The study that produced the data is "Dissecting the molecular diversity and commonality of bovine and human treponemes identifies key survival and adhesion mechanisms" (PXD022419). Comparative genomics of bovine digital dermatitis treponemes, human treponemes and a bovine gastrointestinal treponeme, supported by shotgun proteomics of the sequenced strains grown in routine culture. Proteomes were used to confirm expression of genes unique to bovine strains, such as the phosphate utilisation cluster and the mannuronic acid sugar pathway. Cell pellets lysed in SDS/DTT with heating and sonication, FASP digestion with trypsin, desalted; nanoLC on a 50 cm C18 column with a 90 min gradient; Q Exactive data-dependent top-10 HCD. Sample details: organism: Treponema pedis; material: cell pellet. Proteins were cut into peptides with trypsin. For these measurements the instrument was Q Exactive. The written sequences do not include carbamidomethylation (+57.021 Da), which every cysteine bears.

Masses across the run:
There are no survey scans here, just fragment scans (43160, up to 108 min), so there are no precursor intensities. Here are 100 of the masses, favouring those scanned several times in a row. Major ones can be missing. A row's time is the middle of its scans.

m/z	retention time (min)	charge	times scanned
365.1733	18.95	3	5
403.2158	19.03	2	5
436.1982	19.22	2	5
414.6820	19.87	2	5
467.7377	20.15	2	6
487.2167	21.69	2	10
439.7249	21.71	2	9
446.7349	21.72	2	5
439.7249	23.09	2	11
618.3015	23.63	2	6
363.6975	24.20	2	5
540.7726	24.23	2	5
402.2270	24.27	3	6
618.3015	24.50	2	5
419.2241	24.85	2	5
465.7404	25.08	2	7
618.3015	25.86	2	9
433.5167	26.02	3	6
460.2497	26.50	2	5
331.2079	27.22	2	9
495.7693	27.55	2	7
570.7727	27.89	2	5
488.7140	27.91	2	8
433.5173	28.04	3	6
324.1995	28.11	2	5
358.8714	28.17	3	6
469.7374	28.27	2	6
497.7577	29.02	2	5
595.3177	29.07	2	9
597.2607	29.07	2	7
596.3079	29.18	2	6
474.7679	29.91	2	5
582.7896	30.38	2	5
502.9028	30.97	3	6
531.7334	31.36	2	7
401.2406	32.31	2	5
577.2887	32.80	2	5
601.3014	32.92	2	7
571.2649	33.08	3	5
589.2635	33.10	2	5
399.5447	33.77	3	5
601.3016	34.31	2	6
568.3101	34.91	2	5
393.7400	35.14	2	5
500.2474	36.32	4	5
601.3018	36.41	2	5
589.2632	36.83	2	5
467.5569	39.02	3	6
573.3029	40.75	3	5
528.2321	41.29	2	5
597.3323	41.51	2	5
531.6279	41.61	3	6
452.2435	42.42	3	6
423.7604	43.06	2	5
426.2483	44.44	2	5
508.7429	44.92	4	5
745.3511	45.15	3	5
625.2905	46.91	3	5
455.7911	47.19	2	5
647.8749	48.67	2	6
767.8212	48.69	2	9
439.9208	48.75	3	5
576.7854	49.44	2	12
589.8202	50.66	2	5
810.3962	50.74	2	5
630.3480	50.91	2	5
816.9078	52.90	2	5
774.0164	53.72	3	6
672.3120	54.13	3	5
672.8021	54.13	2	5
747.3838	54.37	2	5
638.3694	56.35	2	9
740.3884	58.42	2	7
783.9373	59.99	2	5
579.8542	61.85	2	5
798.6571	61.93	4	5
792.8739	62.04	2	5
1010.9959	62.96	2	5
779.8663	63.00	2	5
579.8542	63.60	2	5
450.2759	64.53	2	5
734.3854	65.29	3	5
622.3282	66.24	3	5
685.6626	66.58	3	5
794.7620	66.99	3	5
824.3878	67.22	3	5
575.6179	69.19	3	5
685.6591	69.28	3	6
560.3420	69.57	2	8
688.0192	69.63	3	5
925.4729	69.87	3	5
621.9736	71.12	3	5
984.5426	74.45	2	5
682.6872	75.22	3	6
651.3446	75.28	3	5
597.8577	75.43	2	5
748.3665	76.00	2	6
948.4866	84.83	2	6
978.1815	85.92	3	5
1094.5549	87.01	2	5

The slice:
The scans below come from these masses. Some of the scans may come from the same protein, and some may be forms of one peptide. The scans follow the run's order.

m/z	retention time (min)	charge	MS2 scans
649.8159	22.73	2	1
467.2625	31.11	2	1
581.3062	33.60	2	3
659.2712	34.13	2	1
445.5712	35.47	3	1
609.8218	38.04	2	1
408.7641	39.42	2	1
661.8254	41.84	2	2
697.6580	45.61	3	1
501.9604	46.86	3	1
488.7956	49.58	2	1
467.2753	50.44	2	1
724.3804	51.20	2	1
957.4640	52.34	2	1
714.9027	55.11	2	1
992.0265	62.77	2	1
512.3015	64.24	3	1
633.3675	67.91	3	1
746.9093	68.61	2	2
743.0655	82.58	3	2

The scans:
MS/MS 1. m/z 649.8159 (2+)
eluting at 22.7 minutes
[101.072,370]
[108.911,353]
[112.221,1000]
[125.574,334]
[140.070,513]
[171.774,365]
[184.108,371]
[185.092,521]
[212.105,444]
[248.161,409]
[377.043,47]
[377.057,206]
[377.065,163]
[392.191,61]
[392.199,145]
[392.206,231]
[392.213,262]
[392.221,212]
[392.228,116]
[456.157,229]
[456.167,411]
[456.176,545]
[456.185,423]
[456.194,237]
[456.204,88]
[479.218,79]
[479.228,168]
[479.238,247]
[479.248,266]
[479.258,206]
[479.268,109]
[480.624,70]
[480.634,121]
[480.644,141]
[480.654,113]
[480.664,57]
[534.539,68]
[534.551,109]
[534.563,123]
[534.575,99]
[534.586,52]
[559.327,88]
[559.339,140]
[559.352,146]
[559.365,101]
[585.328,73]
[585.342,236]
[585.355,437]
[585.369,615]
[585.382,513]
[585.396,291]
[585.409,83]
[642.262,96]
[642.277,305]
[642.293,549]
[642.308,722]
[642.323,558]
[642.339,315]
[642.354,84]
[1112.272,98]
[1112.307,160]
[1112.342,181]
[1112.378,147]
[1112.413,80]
Hits:
  QTQDAIYSGSTK 90%
Protein: Lipoprotein (TPE_2719, S6A5A2, Treponema pedis)
Peaks accounted for:
101.072 a1
212.105 b2-H2O
248.161 y2
392.213 y4
456.176 b4-NH3
479.248 y5
642.308 y6

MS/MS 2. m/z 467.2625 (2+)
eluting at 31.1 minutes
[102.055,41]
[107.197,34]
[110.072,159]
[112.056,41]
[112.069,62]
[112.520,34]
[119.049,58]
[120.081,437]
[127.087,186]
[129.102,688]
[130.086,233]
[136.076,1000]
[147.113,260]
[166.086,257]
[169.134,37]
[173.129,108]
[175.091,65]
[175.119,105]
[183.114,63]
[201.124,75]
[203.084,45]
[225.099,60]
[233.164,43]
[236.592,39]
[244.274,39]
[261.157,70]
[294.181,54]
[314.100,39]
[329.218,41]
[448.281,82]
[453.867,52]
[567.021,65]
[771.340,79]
Hits: not identified

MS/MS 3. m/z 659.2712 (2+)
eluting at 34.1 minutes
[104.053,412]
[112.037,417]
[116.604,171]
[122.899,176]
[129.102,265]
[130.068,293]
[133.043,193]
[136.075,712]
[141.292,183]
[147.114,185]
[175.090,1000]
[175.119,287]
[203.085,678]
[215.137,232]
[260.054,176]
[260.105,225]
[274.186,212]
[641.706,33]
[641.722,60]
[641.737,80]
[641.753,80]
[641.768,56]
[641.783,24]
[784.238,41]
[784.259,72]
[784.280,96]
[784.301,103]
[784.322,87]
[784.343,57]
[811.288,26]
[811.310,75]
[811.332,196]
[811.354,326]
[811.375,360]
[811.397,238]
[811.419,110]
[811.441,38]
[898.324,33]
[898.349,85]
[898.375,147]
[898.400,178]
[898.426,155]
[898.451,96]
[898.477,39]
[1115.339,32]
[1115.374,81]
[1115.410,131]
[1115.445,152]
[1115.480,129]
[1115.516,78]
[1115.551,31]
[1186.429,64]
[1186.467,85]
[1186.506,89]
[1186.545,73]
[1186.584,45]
Hits:
  MAGCSPDNFYR 99%
Protein: NAD kinase (nadK, S6A165, Treponema pedis)
Peaks accounted for:
104.053 immonium M
133.043 immonium C(cam)
136.075 immonium Y
175.090 a2
175.119 y1
203.085 b2
260.105 b3
811.375 y6
898.400 y7
1115.445 y9
1186.506 y10

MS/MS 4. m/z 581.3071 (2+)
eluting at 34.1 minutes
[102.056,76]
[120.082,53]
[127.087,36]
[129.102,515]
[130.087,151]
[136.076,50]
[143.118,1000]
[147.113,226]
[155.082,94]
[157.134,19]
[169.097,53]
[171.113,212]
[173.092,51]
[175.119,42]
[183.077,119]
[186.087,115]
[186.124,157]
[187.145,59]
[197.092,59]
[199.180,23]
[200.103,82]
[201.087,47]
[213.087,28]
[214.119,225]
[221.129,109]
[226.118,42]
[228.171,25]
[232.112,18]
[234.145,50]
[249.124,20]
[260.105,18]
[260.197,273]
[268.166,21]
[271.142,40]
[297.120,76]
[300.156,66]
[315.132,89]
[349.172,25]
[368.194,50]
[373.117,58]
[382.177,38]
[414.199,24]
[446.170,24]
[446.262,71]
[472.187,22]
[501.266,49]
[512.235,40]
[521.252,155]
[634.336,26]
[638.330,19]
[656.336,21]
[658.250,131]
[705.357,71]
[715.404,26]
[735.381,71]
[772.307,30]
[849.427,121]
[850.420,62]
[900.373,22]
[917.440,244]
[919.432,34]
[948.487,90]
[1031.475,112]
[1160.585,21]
Hits:
  VNVNTIGTMGR 99%
Protein: a variant or close relative of DNA gyrase subunit A (gyrA, A0AAE6ISP7, Treponema phagedenis)
Peaks accounted for:
175.119 y1
186.124 a2
197.092 b2-NH3
214.119 b2
368.194 y7++
521.252 y5
634.336 y6
735.381 y7
849.427 y8
948.487 y9

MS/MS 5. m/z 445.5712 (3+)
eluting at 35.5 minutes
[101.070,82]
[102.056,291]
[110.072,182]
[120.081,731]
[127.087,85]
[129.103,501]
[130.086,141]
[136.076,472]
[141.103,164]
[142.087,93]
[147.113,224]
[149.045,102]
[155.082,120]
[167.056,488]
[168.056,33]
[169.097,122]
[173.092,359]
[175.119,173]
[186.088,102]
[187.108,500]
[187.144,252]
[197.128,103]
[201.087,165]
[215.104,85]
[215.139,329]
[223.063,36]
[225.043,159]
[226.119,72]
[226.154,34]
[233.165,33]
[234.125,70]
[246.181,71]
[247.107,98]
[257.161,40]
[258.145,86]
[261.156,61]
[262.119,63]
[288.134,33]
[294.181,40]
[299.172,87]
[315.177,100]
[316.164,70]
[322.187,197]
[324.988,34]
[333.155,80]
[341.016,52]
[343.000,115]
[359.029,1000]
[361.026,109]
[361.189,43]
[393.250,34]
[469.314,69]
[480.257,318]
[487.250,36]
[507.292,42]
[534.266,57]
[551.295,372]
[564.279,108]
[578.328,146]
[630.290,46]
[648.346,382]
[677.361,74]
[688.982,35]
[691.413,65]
Hits:
  TIGNVDVENFVK 90%
Protein: Lipoprotein (TPE_1642, S6A8N2, Treponema pedis)
Peaks accounted for:
102.056 immonium E
120.081 immonium F
129.103 y1-H2O
130.086 y1-NH3
147.113 y1
187.144 a2
197.128 y3++
215.139 b2
246.181 y2
393.250 y3
507.292 y4

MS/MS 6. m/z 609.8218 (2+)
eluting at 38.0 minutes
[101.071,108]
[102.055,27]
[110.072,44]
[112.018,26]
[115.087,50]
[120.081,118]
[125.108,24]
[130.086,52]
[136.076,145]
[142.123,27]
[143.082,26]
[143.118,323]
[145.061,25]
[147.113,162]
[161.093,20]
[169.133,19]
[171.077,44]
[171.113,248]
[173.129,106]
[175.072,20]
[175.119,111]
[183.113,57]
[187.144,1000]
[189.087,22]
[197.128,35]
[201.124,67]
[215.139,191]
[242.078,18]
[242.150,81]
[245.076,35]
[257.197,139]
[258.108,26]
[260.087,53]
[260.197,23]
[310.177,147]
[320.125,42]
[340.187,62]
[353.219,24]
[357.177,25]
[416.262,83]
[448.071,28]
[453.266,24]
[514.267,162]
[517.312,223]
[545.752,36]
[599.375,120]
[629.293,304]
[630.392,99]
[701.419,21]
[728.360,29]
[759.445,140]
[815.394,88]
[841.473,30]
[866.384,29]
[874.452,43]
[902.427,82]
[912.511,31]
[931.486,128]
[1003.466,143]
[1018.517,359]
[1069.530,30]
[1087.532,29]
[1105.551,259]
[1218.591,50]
Hits:
  LSSGDELTGALR 99%
Protein: a variant or close relative of DNA gyrase subunit A (gyrA, A0AAE6ISP7, Treponema phagedenis)
Peaks accounted for:
102.055 immonium E
173.129 a2
175.119 y1
183.113 b2-H2O
201.124 b2
242.078 internal-SGD-H2O
242.150 internal-GAL
260.087 internal-SGD
416.262 y4
517.312 y5
630.392 y6
759.445 y7
931.486 y9
1018.517 y10
1087.532 y11-H2O
1105.551 y11

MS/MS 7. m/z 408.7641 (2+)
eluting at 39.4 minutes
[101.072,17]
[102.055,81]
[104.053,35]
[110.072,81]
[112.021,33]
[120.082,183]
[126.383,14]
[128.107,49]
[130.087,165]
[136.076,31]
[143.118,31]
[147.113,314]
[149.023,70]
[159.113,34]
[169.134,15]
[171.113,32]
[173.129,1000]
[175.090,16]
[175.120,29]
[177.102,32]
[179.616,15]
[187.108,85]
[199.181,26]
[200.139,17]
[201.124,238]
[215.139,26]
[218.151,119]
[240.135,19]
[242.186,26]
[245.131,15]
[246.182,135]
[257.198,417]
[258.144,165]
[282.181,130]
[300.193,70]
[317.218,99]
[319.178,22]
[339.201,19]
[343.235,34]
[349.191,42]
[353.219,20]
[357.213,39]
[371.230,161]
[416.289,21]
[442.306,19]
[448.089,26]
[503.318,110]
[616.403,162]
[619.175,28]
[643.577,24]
Hits:
  SLLSVAVK 99%
Protein: NAD kinase (nadK, S6A165, Treponema pedis)
Peaks accounted for:
130.087 y1-NH3
143.118 internal-VA-CO
147.113 y1
159.113 internal-SV-CO
171.113 internal-VA
173.129 a2
187.108 internal-SV
201.124 b2
240.135 internal-SVA-H2O
246.182 y2
258.144 internal-SVA
300.193 y3-NH3
317.218 y3
357.213 internal-SVAV
371.230 internal-LSVA
416.289 y4
503.318 y5
616.403 y6

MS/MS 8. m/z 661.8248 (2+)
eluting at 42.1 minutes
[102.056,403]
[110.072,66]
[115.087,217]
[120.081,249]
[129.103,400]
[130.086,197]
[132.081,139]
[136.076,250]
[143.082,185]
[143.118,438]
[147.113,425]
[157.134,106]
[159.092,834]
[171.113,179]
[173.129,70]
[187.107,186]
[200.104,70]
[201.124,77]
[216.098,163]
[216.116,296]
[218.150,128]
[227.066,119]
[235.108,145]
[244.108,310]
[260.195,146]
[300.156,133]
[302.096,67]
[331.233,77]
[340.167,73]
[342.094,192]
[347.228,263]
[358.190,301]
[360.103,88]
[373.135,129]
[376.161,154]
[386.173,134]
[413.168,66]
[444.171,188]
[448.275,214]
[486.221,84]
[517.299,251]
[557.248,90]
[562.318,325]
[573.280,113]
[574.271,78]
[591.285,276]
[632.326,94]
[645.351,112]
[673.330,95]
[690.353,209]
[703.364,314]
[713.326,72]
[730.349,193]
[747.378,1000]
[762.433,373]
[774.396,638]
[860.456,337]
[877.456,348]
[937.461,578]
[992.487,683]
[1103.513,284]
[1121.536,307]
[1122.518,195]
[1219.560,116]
Hits:
  AAGWYAADADIAK 99%
Protein: Lipoprotein (TPE_2719, S6A5A2, Treponema pedis)
Peaks accounted for:
115.087 a2
129.103 y1-H2O
130.086 y1-NH3
136.076 immonium Y
143.082 b2
147.113 y1
159.092 immonium W
200.104 b3
201.124 y2-NH3
218.150 y2
300.156 internal-ADI
302.096 internal-DAD
331.233 y3
373.135 internal-ADAD
517.299 y5
632.326 y6
703.364 y7
774.396 y8
937.461 y9
Probably mixed in: KNNFSVGIEDDVTNTSIK/3 at m/z 661.00, with y2 260.195, y3 347.228, y4 448.275, y5 562.318, b6 690.353, b7 747.378, y7 762.433, y9 992.487, y10 1121.536, b11 1219.560

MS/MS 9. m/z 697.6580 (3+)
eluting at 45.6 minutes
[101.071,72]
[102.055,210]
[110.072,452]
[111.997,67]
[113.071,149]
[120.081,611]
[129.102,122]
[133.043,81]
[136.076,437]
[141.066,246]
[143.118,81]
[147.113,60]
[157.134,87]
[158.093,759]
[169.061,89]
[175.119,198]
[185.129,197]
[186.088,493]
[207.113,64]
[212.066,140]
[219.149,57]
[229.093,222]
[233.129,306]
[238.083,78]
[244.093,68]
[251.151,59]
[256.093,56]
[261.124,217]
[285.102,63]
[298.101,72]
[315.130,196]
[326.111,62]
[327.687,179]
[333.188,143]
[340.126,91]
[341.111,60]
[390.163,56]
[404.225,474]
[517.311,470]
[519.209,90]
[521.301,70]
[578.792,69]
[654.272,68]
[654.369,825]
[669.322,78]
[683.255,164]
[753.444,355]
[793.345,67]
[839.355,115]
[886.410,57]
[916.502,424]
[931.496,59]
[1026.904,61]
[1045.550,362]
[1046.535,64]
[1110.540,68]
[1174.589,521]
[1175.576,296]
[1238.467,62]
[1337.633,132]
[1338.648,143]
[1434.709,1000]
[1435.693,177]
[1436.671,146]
Hits:
  NAENNNPYEEYVHLAASR 99%
Protein: Lipoprotein (TPE_2719, S6A5A2, Treponema pedis)
Peaks accounted for:
102.055 immonium E
110.072 immonium H
136.076 immonium Y
157.134 internal-LA-CO
158.093 a2
169.061 b2-NH3
175.119 y1
185.129 internal-LA
186.088 b2
229.093 internal-NN
233.129 internal-PY-CO
244.093 internal-EN
251.151 internal-HL
261.124 internal-PY
298.101 b3-NH3
315.130 b3
327.687 y6++
333.188 y3
404.225 y4
517.311 y5
519.209 internal-PYEE
578.792 y10-H2O++
654.369 y6
669.322 y11++
753.444 y7
916.502 y8
1045.550 y9
1174.589 y10
1434.709 y12

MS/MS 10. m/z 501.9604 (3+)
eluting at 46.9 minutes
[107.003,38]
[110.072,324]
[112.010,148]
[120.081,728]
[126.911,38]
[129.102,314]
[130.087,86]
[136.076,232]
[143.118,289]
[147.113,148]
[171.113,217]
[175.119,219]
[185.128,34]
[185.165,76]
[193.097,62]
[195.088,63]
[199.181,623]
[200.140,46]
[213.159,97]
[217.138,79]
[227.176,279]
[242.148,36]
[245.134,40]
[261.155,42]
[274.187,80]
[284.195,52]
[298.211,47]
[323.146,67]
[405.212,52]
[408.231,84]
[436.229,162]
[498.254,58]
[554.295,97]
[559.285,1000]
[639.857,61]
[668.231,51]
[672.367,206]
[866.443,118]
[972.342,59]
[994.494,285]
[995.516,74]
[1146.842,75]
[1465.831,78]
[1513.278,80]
Hits:
  IIAVLGAGHLPGTER 99%
Protein: TraB (TPE_1029, S5ZTQ8, Treponema pedis)
Peaks accounted for:
110.072 immonium H
143.118 internal-AV-CO
171.113 internal-AV
175.119 y1
185.128 internal-IA
185.165 internal-VL-CO
195.088 internal-GH
199.181 a2
213.159 internal-VL
227.176 b2
242.148 internal-LGA
284.195 internal-IAV
298.211 b3
323.146 internal-GAGH
405.212 y3
554.295 y11++
559.285 y5
672.367 y6
866.443 y8
994.494 y10

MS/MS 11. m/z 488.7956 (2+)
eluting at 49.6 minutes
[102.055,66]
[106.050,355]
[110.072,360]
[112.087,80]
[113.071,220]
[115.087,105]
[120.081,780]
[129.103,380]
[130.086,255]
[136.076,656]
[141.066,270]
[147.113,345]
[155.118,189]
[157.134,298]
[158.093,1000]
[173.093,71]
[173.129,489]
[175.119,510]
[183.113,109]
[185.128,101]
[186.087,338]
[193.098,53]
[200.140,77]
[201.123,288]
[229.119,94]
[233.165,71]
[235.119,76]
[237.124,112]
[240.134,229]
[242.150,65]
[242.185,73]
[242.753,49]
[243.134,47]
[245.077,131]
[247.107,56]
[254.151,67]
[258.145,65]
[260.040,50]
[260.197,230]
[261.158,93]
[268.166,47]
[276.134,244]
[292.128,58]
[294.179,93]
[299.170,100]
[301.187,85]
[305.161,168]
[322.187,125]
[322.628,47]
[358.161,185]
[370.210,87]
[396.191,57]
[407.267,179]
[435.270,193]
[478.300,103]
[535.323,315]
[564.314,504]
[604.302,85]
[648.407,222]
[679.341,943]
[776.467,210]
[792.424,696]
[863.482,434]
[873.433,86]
Hits:
  LSGAIGAFLK 99%
Protein: NAD kinase (nadK, S6A165, Treponema pedis)
Peaks accounted for:
120.081 immonium F
129.103 y1-H2O
130.086 y1-NH3
147.113 y1
173.129 a2
183.113 b2-H2O
201.123 b2
240.134 b3-H2O
242.150 internal-GAI
242.185 y2-H2O
258.145 b3
260.197 y2
268.166 y5++
276.134 internal-GAF
407.267 y3
478.300 y4
535.323 y5
648.407 y6
776.467 y8
Probably mixed in: NAIDEIFR/2 at m/z 489.26, with y1 175.119, b2 186.087, b3 299.170, y2 322.187, y3 435.270, y4 564.314, y5 679.341, y6 792.424

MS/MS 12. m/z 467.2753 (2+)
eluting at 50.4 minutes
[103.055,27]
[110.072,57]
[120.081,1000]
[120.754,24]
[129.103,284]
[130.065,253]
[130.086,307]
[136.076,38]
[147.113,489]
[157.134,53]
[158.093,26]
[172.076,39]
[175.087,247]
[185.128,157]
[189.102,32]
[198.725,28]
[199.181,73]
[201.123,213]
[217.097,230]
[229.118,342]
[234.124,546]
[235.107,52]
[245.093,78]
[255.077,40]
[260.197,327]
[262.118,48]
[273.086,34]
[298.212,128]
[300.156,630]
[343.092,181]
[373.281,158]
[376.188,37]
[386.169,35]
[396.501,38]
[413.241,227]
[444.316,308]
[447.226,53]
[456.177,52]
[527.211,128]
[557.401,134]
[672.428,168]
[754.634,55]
Hits:
  NFDIALIK 99%
Protein: Transposase (TPE_0318, S6A7W9, Treponema pedis)
Peaks accounted for:
120.081 immonium F
129.103 y1-H2O
130.086 y1-NH3
147.113 y1
157.134 internal-IA-CO
185.128 internal-IA
201.123 internal-DI-CO
229.118 internal-DI
234.124 a2
245.093 b2-NH3
260.197 y2
262.118 b2
298.212 internal-IAL
300.156 internal-DIA
373.281 y3
376.188 internal-FDI
413.241 internal-DIAL
444.316 y4
447.226 internal-FDIA
557.401 y5
672.428 y6

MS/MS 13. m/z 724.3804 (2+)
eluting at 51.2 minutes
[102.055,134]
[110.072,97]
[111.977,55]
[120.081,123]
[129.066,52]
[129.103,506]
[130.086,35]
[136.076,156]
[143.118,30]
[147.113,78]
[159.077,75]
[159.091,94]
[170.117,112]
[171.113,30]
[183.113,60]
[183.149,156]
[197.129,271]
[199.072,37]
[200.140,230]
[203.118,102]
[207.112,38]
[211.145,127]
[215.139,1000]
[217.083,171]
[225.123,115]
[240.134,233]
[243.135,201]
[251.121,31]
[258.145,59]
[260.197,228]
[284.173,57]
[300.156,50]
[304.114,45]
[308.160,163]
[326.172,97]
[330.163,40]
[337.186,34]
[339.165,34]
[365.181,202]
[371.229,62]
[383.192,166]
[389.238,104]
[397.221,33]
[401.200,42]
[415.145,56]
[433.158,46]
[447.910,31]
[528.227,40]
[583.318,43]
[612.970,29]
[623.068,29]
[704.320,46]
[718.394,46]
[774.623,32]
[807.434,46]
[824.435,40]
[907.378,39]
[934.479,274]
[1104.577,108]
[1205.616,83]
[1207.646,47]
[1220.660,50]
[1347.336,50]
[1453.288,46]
Hits:
  EITGLSESEIEKL 99%
Protein: Transposase (TPE_0318, S6A7W9, Treponema pedis)
Peaks accounted for:
102.055 a1
215.139 a2
225.123 b2-H2O
240.134 internal-GLS-H2O
243.135 b2
258.145 internal-GLS
260.197 y2
304.114 internal-SES
326.172 b3-H2O
330.163 internal-LSE
371.229 y3-H2O
383.192 b4-H2O
389.238 y3
401.200 b4
433.158 internal-SESE
583.318 b6-H2O
718.394 y6
934.479 y8
1104.577 y10
1205.616 y11

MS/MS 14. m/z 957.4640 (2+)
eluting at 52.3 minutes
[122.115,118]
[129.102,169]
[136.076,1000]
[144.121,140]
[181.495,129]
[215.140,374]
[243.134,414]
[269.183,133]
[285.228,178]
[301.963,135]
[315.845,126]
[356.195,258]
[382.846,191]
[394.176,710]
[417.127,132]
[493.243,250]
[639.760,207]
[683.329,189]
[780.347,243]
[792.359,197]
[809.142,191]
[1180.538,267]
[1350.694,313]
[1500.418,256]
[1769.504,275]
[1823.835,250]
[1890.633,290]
Hits:
  IETGYGLEGTLTDAVCSK 90%
Protein: TPM domain-containing protein (TPE_2492, S6A951, Treponema pedis)
Peaks accounted for:
129.102 y1-H2O
136.076 immonium Y
215.140 a2
243.134 b2
394.176 y3
493.243 y4
780.347 y7
1180.538 y11

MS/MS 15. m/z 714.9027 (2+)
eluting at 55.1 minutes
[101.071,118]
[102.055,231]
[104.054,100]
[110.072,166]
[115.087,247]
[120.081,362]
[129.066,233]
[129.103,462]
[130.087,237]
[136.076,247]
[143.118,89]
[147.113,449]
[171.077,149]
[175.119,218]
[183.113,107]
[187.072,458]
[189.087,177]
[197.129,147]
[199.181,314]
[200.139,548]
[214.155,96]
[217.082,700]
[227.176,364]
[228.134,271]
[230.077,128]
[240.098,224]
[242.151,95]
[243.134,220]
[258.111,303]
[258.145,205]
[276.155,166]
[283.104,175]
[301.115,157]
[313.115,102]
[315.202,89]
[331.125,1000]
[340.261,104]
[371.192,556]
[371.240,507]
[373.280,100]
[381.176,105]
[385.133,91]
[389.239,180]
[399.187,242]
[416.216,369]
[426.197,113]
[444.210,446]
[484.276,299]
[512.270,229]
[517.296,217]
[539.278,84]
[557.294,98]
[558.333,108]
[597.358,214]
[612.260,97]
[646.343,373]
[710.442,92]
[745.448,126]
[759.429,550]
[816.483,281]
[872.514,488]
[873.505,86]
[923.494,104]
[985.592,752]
Hits:
  TDNILIIEQIEK 99%
Protein: Lipoprotein (TPE_2719, S6A5A2, Treponema pedis)
Peaks accounted for:
101.071 immonium Q
102.055 immonium E
129.103 y1-H2O
130.087 y1-NH3
147.113 y1
189.087 a2
217.082 b2
258.145 y2-H2O
276.155 y2
313.115 b3-H2O
331.125 b3
340.261 internal-ILI
371.192 internal-IEQ
389.239 y3
416.216 a4
426.197 b4-H2O
444.210 b4
484.276 internal-IIEQ
517.296 y4
539.278 b5-H2O
557.294 b5
646.343 y5
759.429 y6
872.514 y7
985.592 y8

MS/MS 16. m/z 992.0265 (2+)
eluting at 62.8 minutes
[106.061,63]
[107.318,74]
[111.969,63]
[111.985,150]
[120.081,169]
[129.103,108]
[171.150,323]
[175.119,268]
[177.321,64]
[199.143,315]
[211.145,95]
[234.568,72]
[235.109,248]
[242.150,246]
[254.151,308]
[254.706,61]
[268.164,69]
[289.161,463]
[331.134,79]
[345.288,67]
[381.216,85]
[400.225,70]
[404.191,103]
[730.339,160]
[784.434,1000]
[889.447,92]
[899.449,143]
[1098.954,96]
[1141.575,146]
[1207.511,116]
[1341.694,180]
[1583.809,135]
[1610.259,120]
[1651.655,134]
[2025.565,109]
Hits:
  ASLQLESIELDPIAVDNR 90%
Protein: Nucleoid-associated protein TPE_2722 (TPE_2722, S6A997, Treponema pedis)
Peaks accounted for:
175.119 y1
211.145 internal-PI
242.150 internal-LQ
254.151 b3-H2O
289.161 y2
400.225 b4
404.191 y3
784.434 y7
899.449 y8
1141.575 y10
1341.694 y12
1583.809 y14

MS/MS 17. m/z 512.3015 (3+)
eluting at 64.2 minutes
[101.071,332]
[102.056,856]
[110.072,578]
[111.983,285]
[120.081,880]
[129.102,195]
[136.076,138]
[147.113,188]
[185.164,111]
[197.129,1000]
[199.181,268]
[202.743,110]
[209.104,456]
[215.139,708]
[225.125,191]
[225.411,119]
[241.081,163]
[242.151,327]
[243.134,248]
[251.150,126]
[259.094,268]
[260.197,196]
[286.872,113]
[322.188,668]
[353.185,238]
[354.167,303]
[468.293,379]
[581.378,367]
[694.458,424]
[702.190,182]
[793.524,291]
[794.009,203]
Hits:
  ELEELQVLIAHLK 99%
Protein: a variant or close relative of DNA gyrase subunit A (gyrA, A0AAE6ISP7, Treponema phagedenis)
Peaks accounted for:
101.071 immonium Q
102.056 a1
110.072 immonium H
129.102 y1-H2O
147.113 y1
209.104 internal-AH
215.139 a2
225.125 b2-H2O
241.081 internal-EE-H2O
242.151 internal-LQ
243.134 b2
251.150 internal-HL
259.094 internal-EE
260.197 y2
322.188 internal-IAH
354.167 b3-H2O
468.293 y4
581.378 y5
694.458 y6
793.524 y7

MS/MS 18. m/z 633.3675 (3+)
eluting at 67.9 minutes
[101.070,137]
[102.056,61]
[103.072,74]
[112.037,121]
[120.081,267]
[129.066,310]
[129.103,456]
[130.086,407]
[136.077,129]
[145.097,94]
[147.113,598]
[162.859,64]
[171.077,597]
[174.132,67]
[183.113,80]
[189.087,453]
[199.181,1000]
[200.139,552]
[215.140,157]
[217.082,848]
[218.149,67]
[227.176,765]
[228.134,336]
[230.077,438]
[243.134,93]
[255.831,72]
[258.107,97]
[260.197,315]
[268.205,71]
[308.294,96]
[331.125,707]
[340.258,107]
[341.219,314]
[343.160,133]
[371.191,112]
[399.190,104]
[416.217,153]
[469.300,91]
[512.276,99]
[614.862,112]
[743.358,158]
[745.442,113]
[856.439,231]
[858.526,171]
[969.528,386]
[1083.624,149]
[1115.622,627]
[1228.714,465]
Relative to scan 15, this peptide measures about 469.29 Da heavier. Recurring here: scan 15's b2, b3 and y1. Shifted by that mass: scan 15's y2 to 745.442 (y6 here), y3 to 858.526 (y7 here), y5 to 1115.622 (y9 here), y6 to 1228.714 (y10 here).
Hits:
  TDNILIIEQIEKDIIK 99%
Protein: Lipoprotein (TPE_2719, S6A5A2, Treponema pedis)
Peaks accounted for:
101.070 immonium Q
102.056 immonium E
129.103 y1-H2O
130.086 y1-NH3
147.113 y1
189.087 a2
217.082 b2
260.197 y2
331.125 b3
340.258 internal-ILI
341.219 internal-NIL
343.160 internal-DNI
371.191 internal-IEQ
469.300 internal-LIIE
614.862 y10++
745.442 y6
858.526 y7
1115.622 y9
1228.714 y10

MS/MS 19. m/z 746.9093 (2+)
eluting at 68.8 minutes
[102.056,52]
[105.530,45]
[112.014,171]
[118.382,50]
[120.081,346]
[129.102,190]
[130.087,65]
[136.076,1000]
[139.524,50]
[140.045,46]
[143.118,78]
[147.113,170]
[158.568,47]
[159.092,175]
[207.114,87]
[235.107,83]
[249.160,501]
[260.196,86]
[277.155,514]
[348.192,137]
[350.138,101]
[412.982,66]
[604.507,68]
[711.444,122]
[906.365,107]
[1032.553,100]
Hits:
  LYALYADYFILK 90%
Protein: Lipoprotein (TPE_2719, S6A5A2, Treponema pedis)
Peaks accounted for:
120.081 immonium F
129.102 y1-H2O
130.087 y1-NH3
136.076 immonium Y
147.113 y1
207.114 internal-YA-CO
235.107 internal-YA
249.160 a2
260.196 y2
277.155 b2
348.192 b3
350.138 internal-YAD
1032.553 y8

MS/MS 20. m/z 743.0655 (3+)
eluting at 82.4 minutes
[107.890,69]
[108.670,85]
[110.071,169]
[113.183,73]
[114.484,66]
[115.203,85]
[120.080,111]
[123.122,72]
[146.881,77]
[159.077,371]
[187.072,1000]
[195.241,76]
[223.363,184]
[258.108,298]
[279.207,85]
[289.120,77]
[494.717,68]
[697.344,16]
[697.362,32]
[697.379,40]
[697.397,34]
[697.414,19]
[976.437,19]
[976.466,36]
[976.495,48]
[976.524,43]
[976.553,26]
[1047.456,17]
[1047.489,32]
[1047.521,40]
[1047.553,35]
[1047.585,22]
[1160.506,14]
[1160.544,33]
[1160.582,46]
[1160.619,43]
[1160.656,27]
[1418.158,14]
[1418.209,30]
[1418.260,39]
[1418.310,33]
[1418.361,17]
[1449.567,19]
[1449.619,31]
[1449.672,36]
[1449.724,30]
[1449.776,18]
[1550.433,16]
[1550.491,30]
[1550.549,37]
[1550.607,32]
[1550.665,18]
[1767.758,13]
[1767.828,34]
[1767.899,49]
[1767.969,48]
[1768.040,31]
Hits:
  DAALFLWHLIAGNDTELLSK 90%
Protein: Lipoprotein (TPE_2719, S6A5A2, Treponema pedis)
Peaks accounted for:
110.071 immonium H
120.080 immonium F
159.077 a2
187.072 b2
258.108 b3
976.495 y9
1047.585 y19-H2O++
1160.619 y11

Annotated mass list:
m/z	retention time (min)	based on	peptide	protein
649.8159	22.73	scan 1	QTQDAIYSGSTK	Lipoprotein (S6A5A2)
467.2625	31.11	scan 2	not assigned	-
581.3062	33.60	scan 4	VNVNTIGTMGR	a variant or close relative of gyrA
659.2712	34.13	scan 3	MAGCSPDNFYR	nadK
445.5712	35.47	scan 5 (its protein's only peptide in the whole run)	TIGNVDVENFVK	Lipoprotein (S6A8N2) (rests on one peptide)
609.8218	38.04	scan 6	LSSGDELTGALR	a variant or close relative of gyrA
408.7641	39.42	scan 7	SLLSVAVK	nadK
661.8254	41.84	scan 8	AAGWYAADADIAK	Lipoprotein (S6A5A2)
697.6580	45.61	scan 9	NAENNNPYEEYVHLAASR	Lipoprotein (S6A5A2)
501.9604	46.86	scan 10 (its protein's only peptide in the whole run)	IIAVLGAGHLPGTER	TraB (S5ZTQ8) (rests on one peptide)
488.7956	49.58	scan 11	LSGAIGAFLK	nadK
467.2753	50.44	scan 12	NFDIALIK	Transposase (S6A7W9)
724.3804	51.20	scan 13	EITGLSESEIEKL	Transposase (S6A7W9)
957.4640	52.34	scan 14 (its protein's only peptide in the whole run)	IETGYGLEGTLTDAVCSK	TPM domain-containing protein (S6A951) (rests on one peptide)
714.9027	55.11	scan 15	TDNILIIEQIEK	Lipoprotein (S6A5A2)
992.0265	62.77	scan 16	ASLQLESIELDPIAVDNR	Nucleoid-associated protein TPE_2722 (S6A997)
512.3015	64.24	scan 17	ELEELQVLIAHLK	a variant or close relative of gyrA
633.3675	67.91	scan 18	TDNILIIEQIEKDIIK	Lipoprotein (S6A5A2)
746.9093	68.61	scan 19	LYALYADYFILK	Lipoprotein (S6A5A2)
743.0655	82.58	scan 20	DAALFLWHLIAGNDTELLSK	Lipoprotein (S6A5A2)

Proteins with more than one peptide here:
- Scans 1, 8, 9, 15, 18, 19 and 20: 7 peptides of Lipoprotein (TPE_2719, S6A5A2, Treponema pedis). These scans cover residues 22-49, 87-98, 110-127, 254-266 and 273-292 of its 356 residues.
- Scans 3, 7 and 11: 3 peptides of NAD kinase (nadK, S6A165, Treponema pedis). These scans cover residues 18-27, 114-121 and 257-267 of its 280 residues.
- Scans 4, 6 and 17: 3 peptides of DNA gyrase subunit A (gyrA, A0AAE6ISP7, Treponema phagedenis) or of its close relatives.
- Scans 12 and 13: 2 peptides of Transposase (TPE_0318, S6A7W9, Treponema pedis). These scans cover residues 45-65 of its 65 residues.